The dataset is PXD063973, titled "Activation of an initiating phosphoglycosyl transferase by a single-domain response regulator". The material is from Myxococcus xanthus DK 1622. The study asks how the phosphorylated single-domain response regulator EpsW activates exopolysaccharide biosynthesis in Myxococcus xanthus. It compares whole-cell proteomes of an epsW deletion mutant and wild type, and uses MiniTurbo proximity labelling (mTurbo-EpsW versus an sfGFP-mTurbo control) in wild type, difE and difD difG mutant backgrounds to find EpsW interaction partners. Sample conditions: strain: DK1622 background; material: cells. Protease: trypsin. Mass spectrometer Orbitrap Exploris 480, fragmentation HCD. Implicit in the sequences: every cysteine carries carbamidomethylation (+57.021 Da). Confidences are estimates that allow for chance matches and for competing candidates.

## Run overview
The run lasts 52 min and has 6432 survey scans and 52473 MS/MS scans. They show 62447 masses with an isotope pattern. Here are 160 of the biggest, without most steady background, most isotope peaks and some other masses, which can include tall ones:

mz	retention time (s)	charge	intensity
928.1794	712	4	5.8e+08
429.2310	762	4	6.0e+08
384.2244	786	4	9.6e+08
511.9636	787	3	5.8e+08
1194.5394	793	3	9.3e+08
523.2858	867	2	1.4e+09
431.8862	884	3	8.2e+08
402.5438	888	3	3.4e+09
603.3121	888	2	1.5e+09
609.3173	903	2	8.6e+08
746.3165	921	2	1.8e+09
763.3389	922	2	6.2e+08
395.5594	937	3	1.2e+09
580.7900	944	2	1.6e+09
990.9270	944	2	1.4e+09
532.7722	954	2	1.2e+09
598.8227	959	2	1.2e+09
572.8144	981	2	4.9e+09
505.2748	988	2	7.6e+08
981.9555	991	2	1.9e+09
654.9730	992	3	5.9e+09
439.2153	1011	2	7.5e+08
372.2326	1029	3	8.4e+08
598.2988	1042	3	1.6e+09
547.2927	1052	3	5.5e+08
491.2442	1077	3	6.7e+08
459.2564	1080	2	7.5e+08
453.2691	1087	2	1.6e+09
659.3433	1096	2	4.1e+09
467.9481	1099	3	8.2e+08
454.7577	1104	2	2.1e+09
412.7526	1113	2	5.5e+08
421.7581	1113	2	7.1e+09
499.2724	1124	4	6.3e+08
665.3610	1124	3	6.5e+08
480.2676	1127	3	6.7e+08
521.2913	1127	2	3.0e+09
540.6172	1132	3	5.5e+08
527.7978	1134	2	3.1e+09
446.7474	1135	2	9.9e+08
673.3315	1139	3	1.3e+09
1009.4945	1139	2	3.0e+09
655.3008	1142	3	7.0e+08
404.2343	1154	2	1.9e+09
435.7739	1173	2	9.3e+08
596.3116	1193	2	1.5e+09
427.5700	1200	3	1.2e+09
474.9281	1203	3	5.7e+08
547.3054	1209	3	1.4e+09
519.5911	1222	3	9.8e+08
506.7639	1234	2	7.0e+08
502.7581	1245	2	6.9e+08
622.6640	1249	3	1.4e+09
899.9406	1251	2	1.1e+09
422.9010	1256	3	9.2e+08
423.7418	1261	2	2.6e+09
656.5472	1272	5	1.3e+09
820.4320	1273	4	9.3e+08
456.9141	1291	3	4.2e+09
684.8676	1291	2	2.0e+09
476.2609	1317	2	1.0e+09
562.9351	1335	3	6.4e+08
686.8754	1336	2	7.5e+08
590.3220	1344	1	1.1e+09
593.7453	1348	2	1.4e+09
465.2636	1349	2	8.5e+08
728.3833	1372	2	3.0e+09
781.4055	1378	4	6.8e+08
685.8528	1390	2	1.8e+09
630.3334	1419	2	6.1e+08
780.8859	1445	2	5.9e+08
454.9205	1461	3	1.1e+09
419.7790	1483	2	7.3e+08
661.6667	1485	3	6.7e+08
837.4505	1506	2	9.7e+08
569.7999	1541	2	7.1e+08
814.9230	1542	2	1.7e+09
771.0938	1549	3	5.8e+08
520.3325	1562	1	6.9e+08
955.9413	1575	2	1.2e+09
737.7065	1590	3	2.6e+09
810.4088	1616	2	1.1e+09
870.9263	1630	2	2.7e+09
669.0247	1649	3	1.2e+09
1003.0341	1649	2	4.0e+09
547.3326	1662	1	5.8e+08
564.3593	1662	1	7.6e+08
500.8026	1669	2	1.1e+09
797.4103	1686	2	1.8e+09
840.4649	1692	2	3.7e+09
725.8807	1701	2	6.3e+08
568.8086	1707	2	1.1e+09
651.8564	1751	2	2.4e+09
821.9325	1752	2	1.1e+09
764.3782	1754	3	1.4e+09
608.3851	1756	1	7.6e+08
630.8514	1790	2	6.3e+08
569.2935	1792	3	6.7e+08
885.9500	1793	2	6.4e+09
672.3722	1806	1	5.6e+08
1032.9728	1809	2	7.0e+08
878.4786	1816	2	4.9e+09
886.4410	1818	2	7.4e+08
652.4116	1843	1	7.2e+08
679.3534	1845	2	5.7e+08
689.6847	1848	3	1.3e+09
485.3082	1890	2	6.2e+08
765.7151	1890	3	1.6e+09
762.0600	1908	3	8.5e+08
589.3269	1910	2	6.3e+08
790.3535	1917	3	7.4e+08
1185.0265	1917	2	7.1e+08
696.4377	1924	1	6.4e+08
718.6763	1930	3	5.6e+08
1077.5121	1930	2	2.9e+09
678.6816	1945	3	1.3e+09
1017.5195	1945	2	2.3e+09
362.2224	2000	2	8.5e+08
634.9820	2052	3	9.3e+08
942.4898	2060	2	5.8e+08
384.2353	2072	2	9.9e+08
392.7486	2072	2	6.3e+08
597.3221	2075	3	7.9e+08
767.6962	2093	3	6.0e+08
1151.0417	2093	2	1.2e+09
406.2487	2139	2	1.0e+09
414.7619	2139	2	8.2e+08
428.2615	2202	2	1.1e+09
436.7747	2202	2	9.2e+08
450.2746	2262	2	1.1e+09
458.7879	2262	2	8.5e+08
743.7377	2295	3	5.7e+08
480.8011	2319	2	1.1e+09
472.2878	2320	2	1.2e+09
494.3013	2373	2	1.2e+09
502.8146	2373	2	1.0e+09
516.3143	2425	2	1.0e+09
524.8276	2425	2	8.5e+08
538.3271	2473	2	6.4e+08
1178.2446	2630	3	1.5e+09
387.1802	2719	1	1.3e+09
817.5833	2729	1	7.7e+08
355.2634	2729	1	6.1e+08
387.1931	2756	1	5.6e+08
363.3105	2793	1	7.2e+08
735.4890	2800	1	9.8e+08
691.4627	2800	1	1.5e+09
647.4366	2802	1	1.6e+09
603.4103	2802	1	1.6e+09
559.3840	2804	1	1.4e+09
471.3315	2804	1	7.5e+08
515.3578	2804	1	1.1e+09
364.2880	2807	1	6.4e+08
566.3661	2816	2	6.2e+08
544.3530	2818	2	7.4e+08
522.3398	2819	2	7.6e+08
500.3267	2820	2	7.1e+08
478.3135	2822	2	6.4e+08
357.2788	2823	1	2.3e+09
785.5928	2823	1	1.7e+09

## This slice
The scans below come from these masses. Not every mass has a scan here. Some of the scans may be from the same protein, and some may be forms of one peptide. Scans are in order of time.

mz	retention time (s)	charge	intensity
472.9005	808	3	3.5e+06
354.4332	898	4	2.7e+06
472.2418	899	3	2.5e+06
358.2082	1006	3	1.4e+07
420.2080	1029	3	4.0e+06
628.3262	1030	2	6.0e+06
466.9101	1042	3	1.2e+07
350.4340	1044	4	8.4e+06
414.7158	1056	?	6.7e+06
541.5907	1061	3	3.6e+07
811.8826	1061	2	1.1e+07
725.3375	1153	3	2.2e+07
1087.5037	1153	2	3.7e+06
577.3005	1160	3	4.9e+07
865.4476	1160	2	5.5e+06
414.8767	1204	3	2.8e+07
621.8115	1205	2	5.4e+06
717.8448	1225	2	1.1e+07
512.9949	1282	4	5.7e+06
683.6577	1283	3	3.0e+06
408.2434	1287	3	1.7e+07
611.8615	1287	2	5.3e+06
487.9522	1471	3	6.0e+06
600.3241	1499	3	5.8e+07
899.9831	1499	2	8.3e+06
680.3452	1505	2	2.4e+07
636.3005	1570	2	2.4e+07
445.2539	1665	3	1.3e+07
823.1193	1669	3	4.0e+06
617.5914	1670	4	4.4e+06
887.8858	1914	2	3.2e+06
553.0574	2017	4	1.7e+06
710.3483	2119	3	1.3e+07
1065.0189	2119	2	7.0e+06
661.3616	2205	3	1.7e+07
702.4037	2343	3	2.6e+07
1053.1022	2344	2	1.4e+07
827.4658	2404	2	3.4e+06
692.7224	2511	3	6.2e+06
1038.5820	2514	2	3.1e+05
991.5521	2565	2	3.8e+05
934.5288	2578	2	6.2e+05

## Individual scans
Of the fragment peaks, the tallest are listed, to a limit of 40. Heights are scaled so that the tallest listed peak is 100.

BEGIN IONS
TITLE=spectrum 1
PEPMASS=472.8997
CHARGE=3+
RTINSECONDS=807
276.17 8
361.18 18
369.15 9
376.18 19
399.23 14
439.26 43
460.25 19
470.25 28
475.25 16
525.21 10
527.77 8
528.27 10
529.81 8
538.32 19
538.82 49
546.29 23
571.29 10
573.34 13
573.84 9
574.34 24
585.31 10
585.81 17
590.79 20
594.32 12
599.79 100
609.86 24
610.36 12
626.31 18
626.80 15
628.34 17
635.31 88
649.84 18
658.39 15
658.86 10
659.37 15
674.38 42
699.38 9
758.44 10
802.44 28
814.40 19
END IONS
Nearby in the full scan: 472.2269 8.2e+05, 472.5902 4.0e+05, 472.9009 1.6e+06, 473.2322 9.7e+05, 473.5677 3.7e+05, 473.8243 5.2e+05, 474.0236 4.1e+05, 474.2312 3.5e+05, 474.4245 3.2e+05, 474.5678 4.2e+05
Fragment assignments: y11²⁺ (599.79), y12²⁺ (635.31), y6 (674.38), y8²⁺ (470.25), y7 (802.44), y11-H2O²⁺ (590.79), y4 (460.25), y12-H2O²⁺ (626.31), y3 (361.18), y12-NH3²⁺ (626.80), y5 (573.34), y10²⁺ (571.29), y9²⁺ 13C (528.27), y9²⁺ (527.77)
Suggested sequence: FAGSDHQTLVEGR
Probability correct: 99%
Could also be: n/a

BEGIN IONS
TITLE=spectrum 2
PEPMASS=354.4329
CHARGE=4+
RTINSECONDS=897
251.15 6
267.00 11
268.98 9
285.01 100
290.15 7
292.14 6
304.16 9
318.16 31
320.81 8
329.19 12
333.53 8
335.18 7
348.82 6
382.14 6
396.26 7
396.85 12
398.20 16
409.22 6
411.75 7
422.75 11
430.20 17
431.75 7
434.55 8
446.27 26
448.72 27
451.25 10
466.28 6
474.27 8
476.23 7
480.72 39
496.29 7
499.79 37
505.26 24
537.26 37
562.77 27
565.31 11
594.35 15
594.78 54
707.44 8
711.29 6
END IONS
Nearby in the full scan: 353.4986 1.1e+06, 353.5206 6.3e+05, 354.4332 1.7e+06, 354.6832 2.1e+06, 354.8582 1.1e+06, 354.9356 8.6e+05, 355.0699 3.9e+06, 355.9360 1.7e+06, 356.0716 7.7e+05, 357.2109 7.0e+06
Fragment assignments: y9²⁺ (594.78), y7²⁺ (480.72), y8²⁺ (537.26), y7-CH4SO²⁺ (448.72), y9-CH4SO²⁺ (562.77), y8-CH4SO²⁺ (505.26), y6²⁺ (430.20), y6-CH4SO²⁺ (398.20), y9³⁺ (396.85), y10³⁺ (434.55), y7³⁺ (320.81), internal HED (382.14)
Suggested sequence: ILDLTHEDM[Oxidation]RR
Probability correct: 99%
Could also be: n/a

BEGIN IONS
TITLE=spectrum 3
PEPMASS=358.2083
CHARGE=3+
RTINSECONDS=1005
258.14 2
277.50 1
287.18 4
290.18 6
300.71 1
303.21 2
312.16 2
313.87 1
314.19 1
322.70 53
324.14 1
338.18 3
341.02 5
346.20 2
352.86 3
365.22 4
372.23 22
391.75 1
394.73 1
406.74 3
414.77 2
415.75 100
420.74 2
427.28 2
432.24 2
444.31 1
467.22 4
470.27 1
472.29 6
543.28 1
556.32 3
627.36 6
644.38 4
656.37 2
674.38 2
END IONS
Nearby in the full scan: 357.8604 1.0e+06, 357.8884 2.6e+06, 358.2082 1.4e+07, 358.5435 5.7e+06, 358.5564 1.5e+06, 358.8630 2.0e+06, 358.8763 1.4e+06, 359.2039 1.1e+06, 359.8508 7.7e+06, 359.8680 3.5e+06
Fragment assignments: y7²⁺ (415.75), y5²⁺ (322.70), y6²⁺ (372.23), y5-NH3 (627.36), y8²⁺ (472.29), y4²⁺ (287.18), y5 (644.38), y7-H2O²⁺ (406.74), y4-NH3 (556.32), b3-H2O (312.16), y3-NH3 (427.28), y2-NH3 (314.19), y7³⁺ (277.50), y3 (444.31), internal AEIR (470.27)
Suggested sequence: ELSVAEIRR
Probability correct: 99%
Could also be: n/a

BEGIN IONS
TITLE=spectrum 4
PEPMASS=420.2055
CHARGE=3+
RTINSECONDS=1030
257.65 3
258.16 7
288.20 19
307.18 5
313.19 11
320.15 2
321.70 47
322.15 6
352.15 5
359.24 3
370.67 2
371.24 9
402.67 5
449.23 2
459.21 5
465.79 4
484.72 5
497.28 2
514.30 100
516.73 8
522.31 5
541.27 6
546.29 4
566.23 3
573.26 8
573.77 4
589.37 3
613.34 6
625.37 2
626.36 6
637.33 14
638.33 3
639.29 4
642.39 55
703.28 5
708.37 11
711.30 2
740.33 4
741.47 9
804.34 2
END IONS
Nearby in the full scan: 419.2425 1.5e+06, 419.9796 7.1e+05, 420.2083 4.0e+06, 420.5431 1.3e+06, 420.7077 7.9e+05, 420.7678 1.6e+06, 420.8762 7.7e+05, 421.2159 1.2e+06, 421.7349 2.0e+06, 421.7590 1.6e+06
Against scan 2, the neutral mass is about 156.11 Da lighter. Moved by the same mass, divided by the ion's charge: that scan's y6²⁺ to 352.15 (y5²⁺ here), y7²⁺ to 402.67 (y6²⁺ here), y8²⁺ to 459.21 (y7²⁺ here), y9²⁺ to 516.73 (y8²⁺ here).
Fragment assignments: y8²⁺ (516.73), y9²⁺ (573.26), y2-CH4SO (258.16), y9-CH4SO²⁺ (541.27), y2 (322.15), y6²⁺ (402.67), y8-CH4SO²⁺ (484.72), y5²⁺ (352.15), y5 (703.28), y7²⁺ (459.21), y5-CH4SO (639.29), y6-CH4SO (740.33), y4 (566.23), y6-CH4SO²⁺ (370.67), y5-CH4SO²⁺ (320.15), y6 (804.34)
Suggested sequence: ILDLTHEDM[Oxidation]R
Probability correct: 90%
Could also be: n/a

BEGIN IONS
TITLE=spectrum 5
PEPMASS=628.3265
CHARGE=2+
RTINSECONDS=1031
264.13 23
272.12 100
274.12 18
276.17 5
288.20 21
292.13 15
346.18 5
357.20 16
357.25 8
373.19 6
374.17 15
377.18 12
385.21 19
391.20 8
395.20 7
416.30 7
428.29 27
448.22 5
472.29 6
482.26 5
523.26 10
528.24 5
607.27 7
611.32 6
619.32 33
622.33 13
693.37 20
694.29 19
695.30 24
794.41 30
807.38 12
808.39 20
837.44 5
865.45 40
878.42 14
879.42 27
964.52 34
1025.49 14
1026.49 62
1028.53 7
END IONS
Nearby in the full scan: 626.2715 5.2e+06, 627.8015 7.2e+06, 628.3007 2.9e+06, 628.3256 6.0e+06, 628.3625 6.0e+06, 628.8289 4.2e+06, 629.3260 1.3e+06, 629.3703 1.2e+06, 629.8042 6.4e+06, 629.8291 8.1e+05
Fragment assignments: y8 (865.45), y9 (964.52), precursor-H2O²⁺ (619.32), y7 (794.41), a2 (264.13), y6 (693.37), b2-H2O (274.12), b3-NH3 (374.17), b2 (292.13), y5 (622.33), y4 (523.26), b3 (391.20), y3 (395.20), b3-H2O (373.19), internal VQGY (448.22)
Suggested sequence: QYVATAVQGYR
Probability correct: 99%
Could also be: n/a

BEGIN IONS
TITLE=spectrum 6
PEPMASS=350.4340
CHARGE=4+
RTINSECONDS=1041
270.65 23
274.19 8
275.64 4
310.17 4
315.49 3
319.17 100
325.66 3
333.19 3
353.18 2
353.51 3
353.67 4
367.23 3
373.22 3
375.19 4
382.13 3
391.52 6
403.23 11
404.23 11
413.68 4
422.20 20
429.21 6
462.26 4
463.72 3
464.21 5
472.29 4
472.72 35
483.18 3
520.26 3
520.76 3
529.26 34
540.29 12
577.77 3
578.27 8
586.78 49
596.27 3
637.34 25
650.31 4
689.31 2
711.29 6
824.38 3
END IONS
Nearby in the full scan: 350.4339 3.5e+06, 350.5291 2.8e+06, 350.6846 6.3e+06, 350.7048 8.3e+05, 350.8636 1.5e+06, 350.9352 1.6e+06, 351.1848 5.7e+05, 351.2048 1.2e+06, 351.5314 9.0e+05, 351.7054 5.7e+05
Against scan 2, the neutral mass is about 16.00 Da lighter. Shifted by that mass, divided by the ion's charge: that scan's y6²⁺ to 422.20, y7²⁺ to 472.72, y7³⁺ to 315.49, y8²⁺ to 529.26, y9²⁺ to 586.78.
Fragment assignments: y9²⁺ (586.78), y7²⁺ (472.72), y8²⁺ (529.26), y6²⁺ (422.20), y9-NH3²⁺ (578.27), y9³⁺ (391.52), y10³⁺ (429.21), y7-NH3²⁺ (464.21), y6-NH3²⁺ (413.68), y5²⁺ (353.67), y3 (462.26), internal THED (483.18), internal HED (382.13), y7-H2O²⁺ (463.72), y8-H2O²⁺ 13C (520.76), y9-H2O²⁺ (577.77), y8-H2O²⁺ (520.26), y8³⁺ 13C (353.51), y7³⁺ (315.49), y8³⁺ (353.18), y5-NH3 (689.31)
Suggested sequence: ILDLTHEDMRR
Probability correct: 99%
Could also be: n/a

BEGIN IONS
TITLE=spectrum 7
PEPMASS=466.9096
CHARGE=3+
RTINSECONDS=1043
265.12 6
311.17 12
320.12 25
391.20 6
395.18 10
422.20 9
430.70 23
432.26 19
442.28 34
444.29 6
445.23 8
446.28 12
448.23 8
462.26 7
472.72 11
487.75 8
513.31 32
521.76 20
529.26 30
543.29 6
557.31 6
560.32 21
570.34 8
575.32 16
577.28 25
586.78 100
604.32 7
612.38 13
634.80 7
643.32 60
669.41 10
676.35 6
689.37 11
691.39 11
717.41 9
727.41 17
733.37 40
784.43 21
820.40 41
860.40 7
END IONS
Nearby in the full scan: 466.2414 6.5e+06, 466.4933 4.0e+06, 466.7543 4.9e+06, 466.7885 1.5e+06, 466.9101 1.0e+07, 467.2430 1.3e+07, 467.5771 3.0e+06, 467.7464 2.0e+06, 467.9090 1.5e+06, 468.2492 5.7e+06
The same neutral mass as scan 6, at another charge and at about the same time. The peaks in common include scan 6's y3, y6²⁺, y7²⁺, y8²⁺ and y9²⁺.
Fragment assignments: y9²⁺ (586.78), y10²⁺ (643.32), y8²⁺ (529.26), y7²⁺ (472.72), y6²⁺ (422.20), y3-NH3 (445.23), y10-NH3²⁺ (634.80), y3 (462.26)
Suggested sequence: ILDLTHEDMRR
Probability correct: 99%
Could also be: n/a

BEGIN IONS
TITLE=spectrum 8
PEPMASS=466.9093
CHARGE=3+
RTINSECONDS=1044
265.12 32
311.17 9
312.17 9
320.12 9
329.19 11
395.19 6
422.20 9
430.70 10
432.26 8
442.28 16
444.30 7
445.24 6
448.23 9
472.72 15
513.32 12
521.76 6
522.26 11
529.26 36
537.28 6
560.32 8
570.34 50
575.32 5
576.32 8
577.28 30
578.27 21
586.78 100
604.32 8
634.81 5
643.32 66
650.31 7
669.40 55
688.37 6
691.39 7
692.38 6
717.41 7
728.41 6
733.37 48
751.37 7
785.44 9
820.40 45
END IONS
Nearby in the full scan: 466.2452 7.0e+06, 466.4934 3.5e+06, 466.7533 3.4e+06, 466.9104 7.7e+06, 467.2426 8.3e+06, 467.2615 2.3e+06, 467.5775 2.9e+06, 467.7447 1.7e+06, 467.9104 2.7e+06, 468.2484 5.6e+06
Same neutral mass as scan 6, in a different charge state and at about the same time. Recurring here: that scan's y6²⁺, y7²⁺, y8²⁺ and y9²⁺.
Fragment assignments: y9²⁺ (586.78), y10²⁺ (643.32), y8²⁺ (529.26), y9-NH3²⁺ (578.27), y7²⁺ (472.72), y6²⁺ (422.20), y3-NH3 (445.24), y10-NH3²⁺ (634.81)
Suggested sequence: ILDLTHEDMRR
Probability correct: 99%
Could also be: n/a
Probable co-eluting peptide: TYVGALPGR (2+), giving b2 (265.12), y4 (442.28), y5 (513.32), y6 (570.34), y7 (669.40)

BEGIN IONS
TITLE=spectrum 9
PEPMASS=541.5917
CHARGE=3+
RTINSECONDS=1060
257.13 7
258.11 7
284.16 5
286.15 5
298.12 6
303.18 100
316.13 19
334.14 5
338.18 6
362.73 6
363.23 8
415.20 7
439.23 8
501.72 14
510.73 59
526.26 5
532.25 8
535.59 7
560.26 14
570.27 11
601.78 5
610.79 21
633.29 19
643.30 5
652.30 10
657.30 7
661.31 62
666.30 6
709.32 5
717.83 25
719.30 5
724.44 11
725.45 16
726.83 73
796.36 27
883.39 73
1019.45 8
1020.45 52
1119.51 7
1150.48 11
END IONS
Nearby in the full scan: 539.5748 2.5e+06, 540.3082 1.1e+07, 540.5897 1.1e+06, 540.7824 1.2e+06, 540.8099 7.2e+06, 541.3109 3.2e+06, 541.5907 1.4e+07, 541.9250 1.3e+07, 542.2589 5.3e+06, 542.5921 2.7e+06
Fragment assignments: y2 (303.18), y12²⁺ (726.83), y7 (883.39), y11²⁺ (661.31), y8²⁺ (510.73), y8 (1020.45), y6 (796.36), y12-H2O²⁺ (717.83), y10²⁺ (610.79), internal MTT-H2O (316.13), y5 (633.29), y8-H2O²⁺ (501.72), y9²⁺ (560.26), y11-H2O²⁺ (652.30), y4 (532.25), internal TTVH (439.23), precursor-H2O³⁺ (535.59), y9 (1119.51), internal TVH (338.18), y2-NH3 (286.15), internal MTT (334.14), y10-H2O²⁺ (601.78)
Suggested sequence: GLMTTVHSYTNDQR
Probability correct: 99%
Could also be: n/a

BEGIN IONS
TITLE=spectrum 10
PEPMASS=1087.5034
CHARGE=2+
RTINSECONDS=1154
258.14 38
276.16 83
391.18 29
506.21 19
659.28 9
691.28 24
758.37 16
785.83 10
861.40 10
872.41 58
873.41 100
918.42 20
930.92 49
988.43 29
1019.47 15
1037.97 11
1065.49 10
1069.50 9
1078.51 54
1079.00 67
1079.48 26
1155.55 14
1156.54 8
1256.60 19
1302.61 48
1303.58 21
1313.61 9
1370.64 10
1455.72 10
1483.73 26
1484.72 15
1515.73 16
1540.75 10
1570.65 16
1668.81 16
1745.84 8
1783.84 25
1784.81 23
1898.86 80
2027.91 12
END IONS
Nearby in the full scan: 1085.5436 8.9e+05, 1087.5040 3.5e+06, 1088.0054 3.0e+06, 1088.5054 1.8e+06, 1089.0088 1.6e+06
Fragment assignments: y16²⁺ (873.41), y2 (276.16), b18 (1898.86), precursor-NH3²⁺ (1079.00), b8 (872.41), precursor-H2O²⁺ (1078.51), y17²⁺ (930.92), y12 (1302.61), y2-H2O (258.14), y3 (391.18), y18²⁺ (988.43), b14 (1483.73), b17 (1783.84), y6 (691.28), y9 (918.42), y4 (506.21), b11 (1256.60), y14²⁺ (758.37), b16 (1668.81), y14 (1515.73), y10 (1019.47), b10 (1155.55), b19 (2027.91), y19²⁺ (1037.97), y8 (861.40), b15 (1540.75), b13 (1370.64), b6 (659.28), b12 (1313.61), y16 (1745.84)
Suggested sequence: VVDDTEGRPWTGGLGQDDEK
Probability correct: 99%
Could also be: n/a

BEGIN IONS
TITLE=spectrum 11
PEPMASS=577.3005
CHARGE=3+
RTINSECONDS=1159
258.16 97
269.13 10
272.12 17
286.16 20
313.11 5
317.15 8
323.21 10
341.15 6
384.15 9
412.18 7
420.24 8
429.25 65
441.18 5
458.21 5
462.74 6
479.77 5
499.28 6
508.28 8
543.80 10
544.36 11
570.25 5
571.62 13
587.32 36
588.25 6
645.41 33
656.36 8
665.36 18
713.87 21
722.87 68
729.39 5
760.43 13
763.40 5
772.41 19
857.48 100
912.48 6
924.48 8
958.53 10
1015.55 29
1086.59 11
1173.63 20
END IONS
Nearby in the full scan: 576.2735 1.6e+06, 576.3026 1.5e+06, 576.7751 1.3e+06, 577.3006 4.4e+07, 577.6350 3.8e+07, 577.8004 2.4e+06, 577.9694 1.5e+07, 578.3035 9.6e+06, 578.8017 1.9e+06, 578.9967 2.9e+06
Fragment assignments: y8 (857.48), a2 (258.16), y15²⁺ (722.87), y8²⁺ (429.25), y12²⁺ (587.32), y6 (645.41), y10 (1015.55), y15-H2O²⁺ (713.87), y12 (1173.63), b2 (286.16), y16²⁺ (772.41), y14²⁺ (665.36), internal VDG (272.12), precursor-NH3³⁺ (571.62), y7 (760.43), y11 (1086.59), y6²⁺ (323.21), y11²⁺ (543.80), y9 (958.53), y10²⁺ (508.28), y14-H2O²⁺ (656.36), y8-H2O²⁺ (420.24), internal SAGT (317.15), y10-H2O²⁺ (499.28), y16-H2O²⁺ (763.40), y9²⁺ (479.77), b4 (458.21)
Suggested sequence: WVDGVSAGTPDTGALRK
Probability correct: 99%
Could also be: n/a

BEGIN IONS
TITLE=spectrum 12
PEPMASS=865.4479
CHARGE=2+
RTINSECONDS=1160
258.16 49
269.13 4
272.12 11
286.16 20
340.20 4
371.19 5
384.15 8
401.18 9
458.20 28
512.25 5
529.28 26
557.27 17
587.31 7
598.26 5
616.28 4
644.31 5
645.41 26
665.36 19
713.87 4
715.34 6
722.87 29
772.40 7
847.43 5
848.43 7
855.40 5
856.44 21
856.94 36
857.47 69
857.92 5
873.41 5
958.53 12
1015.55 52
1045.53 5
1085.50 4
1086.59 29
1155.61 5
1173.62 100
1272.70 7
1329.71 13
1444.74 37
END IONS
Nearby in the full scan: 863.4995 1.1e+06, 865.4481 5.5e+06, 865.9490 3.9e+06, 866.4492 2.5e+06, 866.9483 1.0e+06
The same neutral mass as scan 11, at another charge and at about the same time. Shared peaks include scan 11's y9, y10, y11, y12, y12²⁺, y14²⁺, y15²⁺ and y16²⁺.
Fragment assignments: y12 (1173.62), y8 (857.47), y10 (1015.55), a2 (258.16), y15 (1444.74), precursor-NH3²⁺ (856.94), y11 (1086.59), y15²⁺ (722.87), b4 (458.20), y6 (645.41), a5 (529.28), precursor-H2O²⁺ (856.44), b2 (286.16), y14²⁺ (665.36), b5 (557.27), y14 (1329.71), y9 (958.53), internal VDG (272.12), b3 (401.18), y13 (1272.70), y12²⁺ (587.31), y16²⁺ (772.40), b7 (715.34), b9 (873.41), b9-H2O (855.40), y12-H2O (1155.61), internal VDGV (371.19), b6 (644.31), y15-H2O²⁺ (713.87), b11 (1085.50)
Suggested sequence: WVDGVSAGTPDTGALRK
Probability correct: 99%
Could also be: n/a

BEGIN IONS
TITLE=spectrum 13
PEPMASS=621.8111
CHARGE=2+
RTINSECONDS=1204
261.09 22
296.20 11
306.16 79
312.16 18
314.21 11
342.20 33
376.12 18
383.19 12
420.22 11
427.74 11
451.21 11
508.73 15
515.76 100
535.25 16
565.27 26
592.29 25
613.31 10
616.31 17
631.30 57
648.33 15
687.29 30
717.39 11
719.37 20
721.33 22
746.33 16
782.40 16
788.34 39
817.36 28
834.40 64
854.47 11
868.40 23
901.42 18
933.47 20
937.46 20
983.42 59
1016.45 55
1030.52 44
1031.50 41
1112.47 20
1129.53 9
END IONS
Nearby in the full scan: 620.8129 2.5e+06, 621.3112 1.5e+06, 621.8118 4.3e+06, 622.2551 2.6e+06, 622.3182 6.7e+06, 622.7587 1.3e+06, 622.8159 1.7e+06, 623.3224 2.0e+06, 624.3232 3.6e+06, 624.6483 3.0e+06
Relative to scan 4, this peptide measures about 15.99 Da lighter. Moved by the same mass, divided by the ion's charge: that scan's y2 to 306.16, y5 to 687.29, y6 to 788.34, y7²⁺ to 451.21, y8²⁺ to 508.73.
Fragment assignments: y2 (306.16), y8 (1016.45), y6 (788.34), b3 (342.20), y5 (687.29), y9²⁺ (565.27), b8 (937.46), internal EDM (376.12), y7 (901.42), y8²⁺ (508.73), a3 (314.21), y7²⁺ (451.21), y9 (1129.53)
Suggested sequence: ILDLTHEDMR
Probability correct: 99%
Could also be: n/a

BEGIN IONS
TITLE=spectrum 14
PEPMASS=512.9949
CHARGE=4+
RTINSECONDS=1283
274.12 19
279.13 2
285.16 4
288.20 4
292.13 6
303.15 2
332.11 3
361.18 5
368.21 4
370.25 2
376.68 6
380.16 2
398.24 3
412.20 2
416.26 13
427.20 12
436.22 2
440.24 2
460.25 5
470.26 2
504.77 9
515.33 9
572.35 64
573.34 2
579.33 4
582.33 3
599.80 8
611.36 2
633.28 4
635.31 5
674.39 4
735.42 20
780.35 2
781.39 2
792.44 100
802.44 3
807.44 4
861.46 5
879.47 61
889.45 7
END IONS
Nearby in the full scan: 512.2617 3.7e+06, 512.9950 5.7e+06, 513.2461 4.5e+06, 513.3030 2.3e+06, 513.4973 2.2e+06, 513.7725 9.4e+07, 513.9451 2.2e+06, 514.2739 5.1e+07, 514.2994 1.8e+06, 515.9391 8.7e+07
Relative to scan 1, this peptide measures about 632.27 Da heavier. Shared peaks include scan 1's y3, y4, y5, y6, y7, y8²⁺, y11²⁺ and y12²⁺.
Fragment assignments: b3-H2O (274.12), y11²⁺ (599.80), b3 (292.13), y12²⁺ (635.31), y4 (460.25), y3 (361.18), y6 (674.39), b6 (633.28), y7 (802.44), y8²⁺ (470.26), b7 (780.35), y5 (573.34)
Suggested sequence: GFSHGFFAGSDHQTLVEGR
Probability correct: 99%
Could also be: n/a
Probable co-eluting peptide: FSGYGVQLR (2+), giving y2 (288.20), y3 (416.26), y4 (515.33), y5 (572.35), y6 (735.42), y7 (792.44), y8 (879.47)

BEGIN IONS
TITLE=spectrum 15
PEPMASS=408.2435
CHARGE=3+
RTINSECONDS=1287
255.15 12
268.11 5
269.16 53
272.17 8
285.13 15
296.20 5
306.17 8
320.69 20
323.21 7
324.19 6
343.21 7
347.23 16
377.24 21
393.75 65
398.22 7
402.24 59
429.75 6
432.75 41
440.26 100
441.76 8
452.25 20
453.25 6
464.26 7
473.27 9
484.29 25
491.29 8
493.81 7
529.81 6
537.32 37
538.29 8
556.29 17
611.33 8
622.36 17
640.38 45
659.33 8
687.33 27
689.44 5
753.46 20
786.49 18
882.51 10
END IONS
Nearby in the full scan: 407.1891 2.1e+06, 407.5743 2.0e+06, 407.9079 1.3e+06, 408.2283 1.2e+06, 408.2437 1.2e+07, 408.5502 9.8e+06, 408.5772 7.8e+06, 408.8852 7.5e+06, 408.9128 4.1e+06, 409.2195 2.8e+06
Fragment assignments: precursor-H2O³⁺ (402.24), y8-H2O²⁺ (432.75), y4 (484.29), y7²⁺ (377.24), y7 (753.46), y6²⁺ (320.69), b4-H2O (452.25), b6-H2O (622.36), y3 (347.23), y8 (882.51), b9-H2O²⁺ (473.27), y9²⁺ (491.29), y8²⁺ (441.76), b3-H2O (323.21), b8-H2O²⁺ (429.75), b3-NH3 (324.19)
Suggested sequence: QLVEIGVHSLK
Probability correct: 99%
Could also be: n/a

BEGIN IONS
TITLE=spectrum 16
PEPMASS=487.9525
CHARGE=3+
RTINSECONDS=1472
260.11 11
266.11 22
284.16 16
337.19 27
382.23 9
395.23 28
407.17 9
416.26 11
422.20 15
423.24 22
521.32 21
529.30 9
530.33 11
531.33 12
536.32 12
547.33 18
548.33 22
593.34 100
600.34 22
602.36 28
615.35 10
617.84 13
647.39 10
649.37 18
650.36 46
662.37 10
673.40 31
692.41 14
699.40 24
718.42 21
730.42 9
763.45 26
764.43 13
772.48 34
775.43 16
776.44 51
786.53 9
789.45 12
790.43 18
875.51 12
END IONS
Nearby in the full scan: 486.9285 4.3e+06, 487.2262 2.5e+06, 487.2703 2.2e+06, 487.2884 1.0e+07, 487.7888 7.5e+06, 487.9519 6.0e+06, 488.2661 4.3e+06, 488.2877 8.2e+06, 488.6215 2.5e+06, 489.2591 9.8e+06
Fragment assignments: y5 (650.36), y6 (763.45), b7 (699.40), b6 (600.34), y4 (521.32), b12-H2O²⁺ (649.37), y11²⁺ (617.84), b5 (529.30), y6²⁺ (382.23)
Suggested sequence: KVTAEAVIEAFRK
Probability correct: 99%
Could also be: n/a

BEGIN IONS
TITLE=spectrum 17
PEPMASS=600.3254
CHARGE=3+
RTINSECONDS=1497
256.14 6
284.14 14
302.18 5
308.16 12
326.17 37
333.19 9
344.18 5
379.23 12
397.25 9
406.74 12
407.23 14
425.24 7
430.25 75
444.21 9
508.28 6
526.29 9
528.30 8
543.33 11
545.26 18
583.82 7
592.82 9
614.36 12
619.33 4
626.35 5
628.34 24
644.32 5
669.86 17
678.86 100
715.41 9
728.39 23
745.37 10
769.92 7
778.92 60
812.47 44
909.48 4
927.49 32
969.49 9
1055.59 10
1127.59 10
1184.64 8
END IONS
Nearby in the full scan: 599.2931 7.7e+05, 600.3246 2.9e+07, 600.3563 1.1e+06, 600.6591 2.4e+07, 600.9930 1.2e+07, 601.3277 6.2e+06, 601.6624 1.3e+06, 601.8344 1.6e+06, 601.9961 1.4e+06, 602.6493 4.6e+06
Fragment assignments: y12²⁺ (678.86), y3 (430.25), y14²⁺ (778.92), y7 (812.47), b3-H2O (326.17), y8 (927.49), y11²⁺ (628.34), y13²⁺ (728.39), y12-H2O²⁺ (669.86), internal PW (284.14), y5 (614.36), y7²⁺ (406.74), y4 (543.33), y9 (1055.59), y6 (715.41), b5-H2O (526.29), b9-H2O (969.49), y10²⁺ (592.82), y2 (333.19), internal AEKD (444.21), y9²⁺ (528.30), y10 (1184.64), b4-H2O (425.24), y14-H2O²⁺ (769.92), y10-H2O²⁺ (583.82), internal PW-CO (256.14), b3 (344.18), y8-H2O (909.48), y11-H2O²⁺ (619.33)
Suggested sequence: EITVTAEKDPTALPWK
Probability correct: 99%
Could also be: n/a

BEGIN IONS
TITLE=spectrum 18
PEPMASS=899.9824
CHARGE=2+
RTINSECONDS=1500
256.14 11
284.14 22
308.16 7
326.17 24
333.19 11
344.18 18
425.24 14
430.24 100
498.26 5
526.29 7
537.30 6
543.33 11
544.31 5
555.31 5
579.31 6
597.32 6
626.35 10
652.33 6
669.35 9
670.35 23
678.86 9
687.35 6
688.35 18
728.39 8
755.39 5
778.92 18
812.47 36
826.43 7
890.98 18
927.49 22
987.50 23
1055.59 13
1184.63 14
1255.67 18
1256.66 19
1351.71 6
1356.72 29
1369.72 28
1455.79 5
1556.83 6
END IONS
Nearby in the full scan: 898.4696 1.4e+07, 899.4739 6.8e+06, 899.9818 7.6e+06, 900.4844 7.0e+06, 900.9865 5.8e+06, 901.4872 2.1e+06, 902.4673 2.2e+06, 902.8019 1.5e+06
Same neutral mass as scan 17, at another charge and at about the same time. Shared peaks include that scan's y4, y7, y8, y9, y10, y12²⁺, y13²⁺ and y14²⁺.
Fragment assignments: y3 (430.24), y7 (812.47), y12 (1356.72), b13 (1369.72), b3-H2O (326.17), b9 (987.50), y12-NH3²⁺ (670.35), internal PW (284.14), y8 (927.49), y14²⁺ (778.92), precursor-H2O²⁺ (890.98), y11 (1255.67), b3 (344.18), y10 (1184.63), b4-H2O (425.24), y9 (1055.59), y2 (333.19), y4 (543.33), internal PW-CO (256.14), y12²⁺ (678.86), y13²⁺ (728.39), b5-H2O (526.29), b13-H2O (1351.71), b6-H2O (597.32), y14 (1556.83), y13 (1455.79)
Suggested sequence: EITVTAEKDPTALPWK
Probability correct: 99%
Could also be: n/a

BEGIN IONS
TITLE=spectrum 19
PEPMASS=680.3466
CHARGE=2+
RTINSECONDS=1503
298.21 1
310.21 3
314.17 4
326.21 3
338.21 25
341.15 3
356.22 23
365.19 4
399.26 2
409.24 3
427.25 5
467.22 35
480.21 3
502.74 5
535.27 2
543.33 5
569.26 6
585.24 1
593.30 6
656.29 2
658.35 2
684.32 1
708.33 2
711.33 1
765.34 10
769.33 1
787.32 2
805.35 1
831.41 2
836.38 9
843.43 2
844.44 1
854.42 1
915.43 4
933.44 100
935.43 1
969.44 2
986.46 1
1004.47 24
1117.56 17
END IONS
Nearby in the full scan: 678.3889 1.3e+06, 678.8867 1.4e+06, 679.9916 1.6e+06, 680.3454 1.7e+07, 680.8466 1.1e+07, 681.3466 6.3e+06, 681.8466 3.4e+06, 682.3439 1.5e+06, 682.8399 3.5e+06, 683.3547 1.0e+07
Fragment assignments: y9 (933.44), y9²⁺ (467.22), b3-H2O (338.21), y10 (1004.47), b3 (356.22), y11 (1117.56), y7 (765.34), y8 (836.38), internal PAGDLD (569.26), y5 (593.30), b4 (427.25), y10²⁺ (502.74), y9-H2O (915.43), y3 (365.19), y4 (480.21), internal PAGD (341.15), b4-H2O (409.24), y6 (708.33), a4 (399.26), y10-H2O (986.46), internal ILA (298.21)
Suggested sequence: EILAPAGDLDSMK
Probability correct: 99%
Could also be: n/a

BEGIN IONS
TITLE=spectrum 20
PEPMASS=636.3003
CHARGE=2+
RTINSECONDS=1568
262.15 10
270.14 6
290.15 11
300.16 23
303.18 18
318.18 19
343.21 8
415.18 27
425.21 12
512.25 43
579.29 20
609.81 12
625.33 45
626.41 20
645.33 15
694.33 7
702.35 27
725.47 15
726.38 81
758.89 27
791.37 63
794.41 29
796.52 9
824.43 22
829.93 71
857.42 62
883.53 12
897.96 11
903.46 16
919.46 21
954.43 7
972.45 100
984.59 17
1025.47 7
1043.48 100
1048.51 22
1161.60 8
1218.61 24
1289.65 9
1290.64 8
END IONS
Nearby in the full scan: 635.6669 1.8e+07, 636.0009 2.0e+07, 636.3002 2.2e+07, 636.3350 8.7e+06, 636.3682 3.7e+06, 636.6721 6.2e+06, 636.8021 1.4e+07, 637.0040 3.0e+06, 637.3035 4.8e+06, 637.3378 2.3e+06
Fragment assignments: y9 (1043.48), y8 (972.45), y6 (726.38), y7 (857.42), y5 (625.33), y4 (512.25), b4 (415.18), b3 (300.16), y3 (425.21), y2 (262.15), y9-H2O (1025.47), y8-H2O (954.43)
Suggested sequence: DLADMTLSYSR
Probability correct: 99%
Could also be: n/a
Probable co-eluting peptide: VFAALNAGLEKPDFEQR (3+), giving y2 (303.18), b3 (318.18), y4 (579.29), y6 (791.37), y7 (919.46), y8 (1048.51), y9 (1161.60), y10 (1218.61), y11 (1289.65)

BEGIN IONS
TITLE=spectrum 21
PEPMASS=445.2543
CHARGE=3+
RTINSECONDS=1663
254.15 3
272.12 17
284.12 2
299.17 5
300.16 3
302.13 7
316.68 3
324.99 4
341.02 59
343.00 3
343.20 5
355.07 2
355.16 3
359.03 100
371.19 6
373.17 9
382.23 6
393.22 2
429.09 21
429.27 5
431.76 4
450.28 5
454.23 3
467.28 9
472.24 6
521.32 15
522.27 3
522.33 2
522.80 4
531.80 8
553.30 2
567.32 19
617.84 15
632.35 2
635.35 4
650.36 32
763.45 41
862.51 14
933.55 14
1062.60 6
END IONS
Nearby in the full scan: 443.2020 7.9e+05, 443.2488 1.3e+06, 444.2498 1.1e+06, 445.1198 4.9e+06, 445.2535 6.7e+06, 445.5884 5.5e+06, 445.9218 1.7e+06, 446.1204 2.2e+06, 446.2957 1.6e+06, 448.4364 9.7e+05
Against scan 16, this peptide measures about 128.09 Da lighter. The peaks in common include that scan's y4, y5, y6, y6²⁺ and y11²⁺. Shifted by that mass: scan 16's b6 to 472.24 (b5 here).
Fragment assignments: y6 (763.45), y5 (650.36), y10²⁺ (567.32), internal AEA (272.12), y4 (521.32), y11²⁺ (617.84), y8 (933.55), y7 (862.51), y8²⁺ (467.28), internal TAEA (373.17), y9²⁺ (531.80), internal TAE (302.13), y9 (1062.60), y6²⁺ (382.23), b5 (472.24), internal AEAV (371.19), y3 (450.28), y9-H2O²⁺ (522.80), y7²⁺ (431.76), b5-H2O (454.23), b3-H2O (254.15), y5-H2O²⁺ (316.68), internal EAV (300.16), y5-H2O (632.35), internal TAE-H2O (284.12), b6-H2O (553.30)
Suggested sequence: VTAEAVIEAFRK
Probability correct: 99%
Could also be: n/a

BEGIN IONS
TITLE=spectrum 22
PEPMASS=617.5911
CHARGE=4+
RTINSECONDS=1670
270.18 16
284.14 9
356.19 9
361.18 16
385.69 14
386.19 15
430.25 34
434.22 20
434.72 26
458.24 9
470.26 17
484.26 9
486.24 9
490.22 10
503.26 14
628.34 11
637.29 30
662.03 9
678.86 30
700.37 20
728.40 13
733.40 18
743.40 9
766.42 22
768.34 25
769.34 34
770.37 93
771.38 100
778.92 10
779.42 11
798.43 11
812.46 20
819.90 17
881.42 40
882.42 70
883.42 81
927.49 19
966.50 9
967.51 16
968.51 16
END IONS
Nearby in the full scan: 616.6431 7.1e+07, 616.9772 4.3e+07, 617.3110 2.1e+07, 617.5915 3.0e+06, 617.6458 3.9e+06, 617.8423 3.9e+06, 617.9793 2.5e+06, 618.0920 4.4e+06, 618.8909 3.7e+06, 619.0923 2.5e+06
Against scan 17, the neutral mass is about 668.38 Da heavier. Shared peaks include scan 17's y3, y7, y8, y11²⁺, y12²⁺, y13²⁺ and y14²⁺.
Fragment assignments: y3 (430.25), y12²⁺ (678.86), y21³⁺ (766.42), y7 (812.46), y19³⁺ (700.37), y8 (927.49), y20³⁺ (733.40), b3 (270.18), y13²⁺ (728.40), b8 (798.43), y11²⁺ (628.34), y14²⁺ 13C (779.42), y14²⁺ (778.92), y18³⁺ (662.03)
Suggested sequence: GIVVDGKEITVTAEKDPTALPWK
Probability correct: 99%
Could also be: n/a
Probable co-eluting peptide: AAIRDENPVLMFEGER (3+), giving y3 (361.18), y4 (490.22), y5 (637.29), y6 (768.34), y7 (881.42), b9 (966.50)

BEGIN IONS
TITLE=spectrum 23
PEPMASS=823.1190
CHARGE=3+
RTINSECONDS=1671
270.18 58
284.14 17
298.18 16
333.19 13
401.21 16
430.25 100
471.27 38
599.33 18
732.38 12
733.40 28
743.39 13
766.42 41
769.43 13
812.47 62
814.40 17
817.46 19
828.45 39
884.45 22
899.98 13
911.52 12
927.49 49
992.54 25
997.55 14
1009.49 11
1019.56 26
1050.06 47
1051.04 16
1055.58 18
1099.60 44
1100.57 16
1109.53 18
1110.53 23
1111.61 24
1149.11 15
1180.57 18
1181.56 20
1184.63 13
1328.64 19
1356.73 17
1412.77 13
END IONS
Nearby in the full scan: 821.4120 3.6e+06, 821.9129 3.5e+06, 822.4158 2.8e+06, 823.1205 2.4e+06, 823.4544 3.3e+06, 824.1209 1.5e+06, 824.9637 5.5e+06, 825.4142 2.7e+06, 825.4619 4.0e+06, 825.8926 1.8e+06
Same neutral mass as scan 22, in a different charge state and at about the same time. Recurring here: scan 22's b3, y3, y7, y8, y20³⁺ and y21³⁺.
Fragment assignments: y3 (430.25), y7 (812.47), b3 (270.18), y8 (927.49), y19²⁺ (1050.06), y20²⁺ (1099.60), y21³⁺ (766.42), b16²⁺ (828.45), y20³⁺ (733.40), b20²⁺ (1019.56), y18²⁺ (992.54), precursor-NH3³⁺ (817.46), y9 (1055.58), y12 (1356.73), internal PW (284.14), y21²⁺ (1149.11), y10 (1184.63), b14 (1412.77), y2 (333.19), y16²⁺ (899.98), b9 (911.52)
Suggested sequence: GIVVDGKEITVTAEKDPTALPWK
Probability correct: 99%
Could also be: n/a

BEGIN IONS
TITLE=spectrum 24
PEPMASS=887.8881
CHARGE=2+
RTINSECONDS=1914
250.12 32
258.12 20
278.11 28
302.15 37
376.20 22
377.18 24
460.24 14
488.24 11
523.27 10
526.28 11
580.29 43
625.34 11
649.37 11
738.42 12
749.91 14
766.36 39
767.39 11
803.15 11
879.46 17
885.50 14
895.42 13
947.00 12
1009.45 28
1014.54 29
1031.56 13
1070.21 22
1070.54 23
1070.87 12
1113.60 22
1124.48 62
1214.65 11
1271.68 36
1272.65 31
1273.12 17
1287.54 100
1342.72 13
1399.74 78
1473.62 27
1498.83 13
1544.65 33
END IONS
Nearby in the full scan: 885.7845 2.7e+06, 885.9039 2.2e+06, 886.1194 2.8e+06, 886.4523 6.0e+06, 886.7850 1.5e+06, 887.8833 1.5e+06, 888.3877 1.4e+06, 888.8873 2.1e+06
Fragment assignments: y10 (1287.54), y9 (1124.48), y5 (580.29), y6 (766.36), b3 (302.15), y12 (1544.65), y8 (1009.45), y11 (1473.62), y3 (376.20), internal AW (258.12), a4 (460.24), y7 (895.42), b4 (488.24), y4 (523.27)
Suggested sequence: VMAWYDNEWGFSNR
Probability correct: 99%
Could also be: n/a

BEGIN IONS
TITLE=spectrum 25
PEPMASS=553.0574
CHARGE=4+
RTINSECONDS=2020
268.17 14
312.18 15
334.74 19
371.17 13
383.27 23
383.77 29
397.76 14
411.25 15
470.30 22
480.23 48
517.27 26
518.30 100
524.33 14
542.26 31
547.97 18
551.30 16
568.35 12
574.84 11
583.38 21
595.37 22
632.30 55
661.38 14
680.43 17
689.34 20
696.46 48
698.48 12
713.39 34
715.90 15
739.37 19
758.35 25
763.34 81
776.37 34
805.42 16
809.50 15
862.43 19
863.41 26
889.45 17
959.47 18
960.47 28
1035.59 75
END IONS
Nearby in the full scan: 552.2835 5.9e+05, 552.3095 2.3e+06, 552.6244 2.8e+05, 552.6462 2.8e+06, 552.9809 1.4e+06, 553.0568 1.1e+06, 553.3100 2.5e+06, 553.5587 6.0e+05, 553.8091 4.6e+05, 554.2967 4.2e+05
Fragment assignments: y9²⁺ (518.30), y9 (1035.59), y19³⁺ (713.39), b7 (776.37), b5 (542.26), b9 (960.47), b7-H2O (758.35), y5 (595.37), b6 (689.34), b8 (889.45), y2 (312.18), y3 (411.25), y7 (809.50), y4 (524.33), y10²⁺ (574.84)
Suggested sequence: ARAENFSLATLPETLALVHR
Probability correct: 99%
Could also be: n/a
Probable co-eluting peptide: LLKDLLPVMDNLDR (3+), giving b4 (470.30), y4 (517.27), b5 (583.38), y5 (632.30), b6 (696.46), y6 (763.34), y8 (959.47)

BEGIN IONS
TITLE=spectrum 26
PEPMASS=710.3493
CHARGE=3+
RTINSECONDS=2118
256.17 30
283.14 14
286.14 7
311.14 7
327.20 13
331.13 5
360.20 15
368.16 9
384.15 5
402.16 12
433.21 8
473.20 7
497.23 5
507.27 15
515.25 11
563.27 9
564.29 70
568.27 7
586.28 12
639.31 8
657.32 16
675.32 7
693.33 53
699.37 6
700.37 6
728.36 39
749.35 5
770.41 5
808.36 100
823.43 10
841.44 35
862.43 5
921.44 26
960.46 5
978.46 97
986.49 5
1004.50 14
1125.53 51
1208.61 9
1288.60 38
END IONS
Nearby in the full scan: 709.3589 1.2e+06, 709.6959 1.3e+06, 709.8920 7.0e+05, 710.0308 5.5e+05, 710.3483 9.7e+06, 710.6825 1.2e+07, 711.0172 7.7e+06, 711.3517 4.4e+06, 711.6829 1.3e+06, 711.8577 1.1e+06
Fragment assignments: y7 (808.36), y9 (978.46), y5 (564.29), y6 (693.33), y10 (1125.53), b9 (728.36), y11 (1288.60), b10 (841.44), b3 (256.17), y8 (921.44), b8 (657.32), y4 (507.27), y3 (360.20), internal YF-CO (283.14), b11 (1004.50), b4 (327.20), b10-H2O (823.43), internal YFG (368.16), y10²⁺ (563.27), b13 (1208.61), internal FGLD (433.21), b8-H2O (639.31), internal GLD (286.14), y6-H2O (675.32), internal YF (311.14), a9 (700.37), y9-H2O (960.46), b11-H2O (986.49), internal SGAD (331.13)
Suggested sequence: AALASGADAIYFGLDEGFNAR
Probability correct: 95%
Could also be: n/a

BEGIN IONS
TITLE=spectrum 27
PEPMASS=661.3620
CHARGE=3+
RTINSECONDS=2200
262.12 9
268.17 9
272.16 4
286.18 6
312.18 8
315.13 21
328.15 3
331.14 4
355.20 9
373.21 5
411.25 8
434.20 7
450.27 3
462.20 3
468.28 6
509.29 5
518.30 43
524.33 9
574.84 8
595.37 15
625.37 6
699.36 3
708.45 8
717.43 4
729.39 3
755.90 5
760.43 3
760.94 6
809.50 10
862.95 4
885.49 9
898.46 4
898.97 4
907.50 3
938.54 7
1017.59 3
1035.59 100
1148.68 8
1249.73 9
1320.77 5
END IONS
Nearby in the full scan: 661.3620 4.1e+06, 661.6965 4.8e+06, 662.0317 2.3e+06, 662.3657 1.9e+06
Compared with scan 25, this peptide measures about 227.14 Da lighter. The peaks in common include that scan's y2, y3, y4, y5, y7, y9, y9²⁺ and y10²⁺. Shifted by that mass: scan 25's b5 to 315.13 (b3 here), b6 to 462.20 (b4 here).
Fragment assignments: y9 (1035.59), y9²⁺ (518.30), b3 (315.13), y5 (595.37), y7 (809.50), y4 (524.33), y11 (1249.73), internal LAT-H2O (268.17), internal NF (262.12), y6 (708.45), y10²⁺ (574.84), y3 (411.25), y10 (1148.68), y2 (312.18), a4 (434.20), y8 (938.54), internal LAT (286.18), y11²⁺ (625.37), y14²⁺ (760.94), y9-H2O²⁺ (509.29), internal SLAT (373.21), y12 (1320.77), internal SLA (272.16), y13²⁺ (717.43), y9-H2O (1017.59), b4 (462.20), internal PET (328.15)
Suggested sequence: AENFSLATLPETLALVHR
Probability correct: 99%
Could also be: n/a

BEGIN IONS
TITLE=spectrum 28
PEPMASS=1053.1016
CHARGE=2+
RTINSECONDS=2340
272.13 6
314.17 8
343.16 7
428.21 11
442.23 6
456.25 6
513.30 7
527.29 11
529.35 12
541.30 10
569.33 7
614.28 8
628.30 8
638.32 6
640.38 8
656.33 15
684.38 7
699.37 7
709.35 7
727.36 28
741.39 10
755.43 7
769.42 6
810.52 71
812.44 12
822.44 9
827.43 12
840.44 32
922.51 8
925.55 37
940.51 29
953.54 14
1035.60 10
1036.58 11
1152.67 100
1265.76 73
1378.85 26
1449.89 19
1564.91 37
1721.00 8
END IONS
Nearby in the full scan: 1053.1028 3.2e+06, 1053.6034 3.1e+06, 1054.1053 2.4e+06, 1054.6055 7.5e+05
Fragment assignments: y11 (1152.67), y12 (1265.76), y8 (810.52), y15 (1564.91), y9 (925.55), b9 (840.44), b8 (727.36), y13 (1378.85), y14 (1449.89), b7 (656.33), b10 (953.54), y5 (529.35), y10-NH3 (1036.58), b6 (541.30), y10-H2O (1035.60), b9-H2O (822.44), b3 (314.17), y17 (1721.00), b8-H2O (709.35), a8 (699.37), a6 (513.30), internal VQD (343.16), b7-H2O (638.32), internal AEA (272.13), internal IVQD (456.25), b5 (442.23)
Suggested sequence: IAEAGVDALIVQDPAIALVAR
Probability correct: 99%
Could also be: n/a

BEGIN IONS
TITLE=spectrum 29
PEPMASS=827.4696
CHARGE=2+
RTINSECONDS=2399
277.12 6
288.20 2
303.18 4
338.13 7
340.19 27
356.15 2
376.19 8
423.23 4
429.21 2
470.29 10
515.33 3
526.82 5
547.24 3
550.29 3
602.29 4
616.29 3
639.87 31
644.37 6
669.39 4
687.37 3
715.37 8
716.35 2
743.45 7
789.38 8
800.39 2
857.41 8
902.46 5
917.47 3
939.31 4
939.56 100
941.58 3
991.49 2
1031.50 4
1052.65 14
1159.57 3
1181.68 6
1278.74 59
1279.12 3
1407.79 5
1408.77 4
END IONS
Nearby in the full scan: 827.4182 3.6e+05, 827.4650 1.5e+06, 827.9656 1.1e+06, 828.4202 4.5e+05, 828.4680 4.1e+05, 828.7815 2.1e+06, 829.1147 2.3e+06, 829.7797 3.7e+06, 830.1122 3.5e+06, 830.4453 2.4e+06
Fragment assignments: y8 (939.56), y11 (1278.74), y11²⁺ (639.87), internal PEL (340.19), y9 (1052.65), y8²⁺ (470.29), b6 (715.37), b3 (376.19), y6 (743.45), internal EPE-H2O (338.13), y10 (1181.68), y5 (644.37), internal FE (277.12), y9²⁺ (526.82), y12 (1407.79), b5 (602.29), y4 (515.33), internal EPE (356.15), y2 (288.20)
Suggested sequence: VFEPELPVVENILR
Probability correct: 90%
Could also be: n/a

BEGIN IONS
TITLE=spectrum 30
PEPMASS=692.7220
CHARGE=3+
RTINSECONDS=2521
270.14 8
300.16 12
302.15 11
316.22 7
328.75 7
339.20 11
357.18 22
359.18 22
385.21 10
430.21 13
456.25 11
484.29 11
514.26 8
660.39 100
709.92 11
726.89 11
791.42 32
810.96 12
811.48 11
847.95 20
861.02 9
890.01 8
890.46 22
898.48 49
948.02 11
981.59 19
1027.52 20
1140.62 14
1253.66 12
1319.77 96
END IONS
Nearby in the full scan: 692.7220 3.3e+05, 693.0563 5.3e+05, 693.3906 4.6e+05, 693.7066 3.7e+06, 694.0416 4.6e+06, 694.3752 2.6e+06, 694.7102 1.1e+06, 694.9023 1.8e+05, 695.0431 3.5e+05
Fragment assignments: y12²⁺ (660.39), y12 (1319.77), b4 (357.18), internal AGVM (359.18), b3 (300.16), y15²⁺ (810.96), y13²⁺ (709.92), internal VMA (302.15), b5 (456.25), y4 (484.29), internal PQL (339.20)
Suggested sequence: DLAGVMAVPQLVEIGVHSLK
Probability correct: 90%
Could also be: n/a

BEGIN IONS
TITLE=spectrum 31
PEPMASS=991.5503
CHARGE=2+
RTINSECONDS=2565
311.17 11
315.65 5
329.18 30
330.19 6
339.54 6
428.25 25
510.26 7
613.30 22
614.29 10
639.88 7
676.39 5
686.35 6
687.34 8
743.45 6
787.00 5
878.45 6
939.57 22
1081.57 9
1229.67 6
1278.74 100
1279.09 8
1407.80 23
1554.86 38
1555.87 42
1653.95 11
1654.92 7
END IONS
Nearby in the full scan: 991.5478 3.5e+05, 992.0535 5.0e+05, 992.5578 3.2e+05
Compared with scan 29, the neutral mass is about 328.16 Da heavier. Shared peaks include that scan's y6, y8, y11, y11²⁺ and y12.
Fragment assignments: y11 (1278.74), y13 13C (1555.87), y13 (1554.86), b3 (329.18), b4 (428.25), y12 (1407.80), y8 (939.57), y14 (1653.95), b3-H2O (311.17), b6-NH3 (687.34), y11²⁺ (639.88), y6 (743.45), b6-H2O (686.35)
Suggested sequence: NTLVFEPELPVVENILR
Probability correct: 90%
Could also be: n/a

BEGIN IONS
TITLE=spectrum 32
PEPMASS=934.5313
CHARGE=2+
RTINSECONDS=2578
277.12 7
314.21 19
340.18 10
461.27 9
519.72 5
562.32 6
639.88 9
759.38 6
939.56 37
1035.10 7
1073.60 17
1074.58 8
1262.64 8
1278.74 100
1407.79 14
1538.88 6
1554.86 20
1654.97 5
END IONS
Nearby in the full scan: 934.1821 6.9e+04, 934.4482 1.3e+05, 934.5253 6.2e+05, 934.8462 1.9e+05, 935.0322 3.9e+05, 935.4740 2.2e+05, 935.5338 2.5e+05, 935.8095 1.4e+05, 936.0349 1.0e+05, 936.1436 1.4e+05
Compared with scan 31, the neutral mass is about 114.04 Da lighter. Shared peaks include that scan's y8, y11, y11²⁺, y12 and y13. Moved by the same mass: scan 31's b4 to 314.21 (b3 here).
Fragment assignments: y11 (1278.74), y8 (939.56), y13 (1554.86), b3 (314.21), y12 (1407.79), internal PEL (340.18), b4 (461.27), y11²⁺ (639.88), internal FE (277.12)
Suggested sequence: TLVFEPELPVVENILR
Probability correct: 90%
Could also be: n/a

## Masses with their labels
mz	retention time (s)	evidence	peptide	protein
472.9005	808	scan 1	FAGSDHQTLVEGR	Peptidase, U32 family (Q1D047)
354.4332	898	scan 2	ILDLTHEDM[Oxidation]RR	gapA
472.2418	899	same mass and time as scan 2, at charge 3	ILDLTHEDM[Oxidation]RR	gapA
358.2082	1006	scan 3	ELSVAEIRR	Peptidase, U32 family (Q1D047)
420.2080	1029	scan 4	ILDLTHEDM[Oxidation]R	gapA
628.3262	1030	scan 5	QYVATAVQGYR	Peptidase, U32 family (Q1D047)
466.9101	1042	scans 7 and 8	ILDLTHEDMRR	gapA
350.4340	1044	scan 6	ILDLTHEDMRR	gapA
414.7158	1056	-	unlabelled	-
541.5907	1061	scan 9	GLMTTVHSYTNDQR	gapA
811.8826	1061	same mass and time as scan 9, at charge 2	GLMTTVHSYTNDQR	gapA
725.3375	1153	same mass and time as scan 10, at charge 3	VVDDTEGRPWTGGLGQDDEK	Peptidase, U32 family (Q1D047)
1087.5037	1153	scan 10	VVDDTEGRPWTGGLGQDDEK	Peptidase, U32 family (Q1D047)
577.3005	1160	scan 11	WVDGVSAGTPDTGALRK	Peptidase, U32 family (Q1D047)
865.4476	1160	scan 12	WVDGVSAGTPDTGALRK	Peptidase, U32 family (Q1D047)
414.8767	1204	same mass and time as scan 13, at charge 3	ILDLTHEDMR	gapA
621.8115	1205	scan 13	ILDLTHEDMR	gapA
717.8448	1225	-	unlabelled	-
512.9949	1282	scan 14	GFSHGFFAGSDHQTLVEGR	Peptidase, U32 family (Q1D047)
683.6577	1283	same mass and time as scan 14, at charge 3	GFSHGFFAGSDHQTLVEGR	Peptidase, U32 family (Q1D047)
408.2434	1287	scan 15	QLVEIGVHSLK	Peptidase, U32 family (Q1D047)
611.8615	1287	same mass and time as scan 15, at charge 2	QLVEIGVHSLK	Peptidase, U32 family (Q1D047)
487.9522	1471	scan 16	KVTAEAVIEAFRK	gapA
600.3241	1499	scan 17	EITVTAEKDPTALPWK	gapA
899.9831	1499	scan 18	EITVTAEKDPTALPWK	gapA
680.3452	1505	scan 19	EILAPAGDLDSMK	Peptidase, U32 family (Q1D047)
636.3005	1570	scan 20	DLADMTLSYSR	Peptidase, U32 family (Q1D047)
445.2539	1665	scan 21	VTAEAVIEAFRK	gapA
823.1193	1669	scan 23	GIVVDGKEITVTAEKDPTALPWK	gapA
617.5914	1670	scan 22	GIVVDGKEITVTAEKDPTALPWK	gapA
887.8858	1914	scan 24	VMAWYDNEWGFSNR	gapA
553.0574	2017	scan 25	ARAENFSLATLPETLALVHR	Peptidase, U32 family (Q1D047)
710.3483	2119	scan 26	AALASGADAIYFGLDEGFNAR	Peptidase, U32 family (Q1D047)
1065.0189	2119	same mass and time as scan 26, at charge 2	AALASGADAIYFGLDEGFNAR	Peptidase, U32 family (Q1D047)
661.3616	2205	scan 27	AENFSLATLPETLALVHR	Peptidase, U32 family (Q1D047)
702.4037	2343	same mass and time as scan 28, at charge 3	IAEAGVDALIVQDPAIALVAR	Peptidase, U32 family (Q1D047)
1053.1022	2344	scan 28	IAEAGVDALIVQDPAIALVAR	Peptidase, U32 family (Q1D047)
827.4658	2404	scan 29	VFEPELPVVENILR	Peptidase, U32 family (Q1D047)
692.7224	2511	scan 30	DLAGVMAVPQLVEIGVHSLK	Peptidase, U32 family (Q1D047)
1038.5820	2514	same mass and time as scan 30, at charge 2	DLAGVMAVPQLVEIGVHSLK	Peptidase, U32 family (Q1D047)
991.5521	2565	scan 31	NTLVFEPELPVVENILR	Peptidase, U32 family (Q1D047)
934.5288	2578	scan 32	TLVFEPELPVVENILR	Peptidase, U32 family (Q1D047)

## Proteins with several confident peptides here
- Scans 1, 3, 5, 10, 11, 12, 14, 15, 19, 20, 25, 26, 27, 28, 29, 30, 31 and 32: 17 peptides of Peptidase, U32 family (MXAN_5839, Q1D047). These scans cover residues 7-60, 70-86, 88-108, 146-154, 225-244, 253-263, 265-311 and 333-352 of its 878 residues.
- Scans 2, 4, 6, 7, 8, 9, 13, 16, 17, 18, 21, 22, 23 and 24: 8 peptides of Glyceraldehyde-3-phosphate dehydrogenase (gapA, Q1D8J1). These scans cover residues 65-87, 174-198, 252-264 and 310-323 of its 336 residues.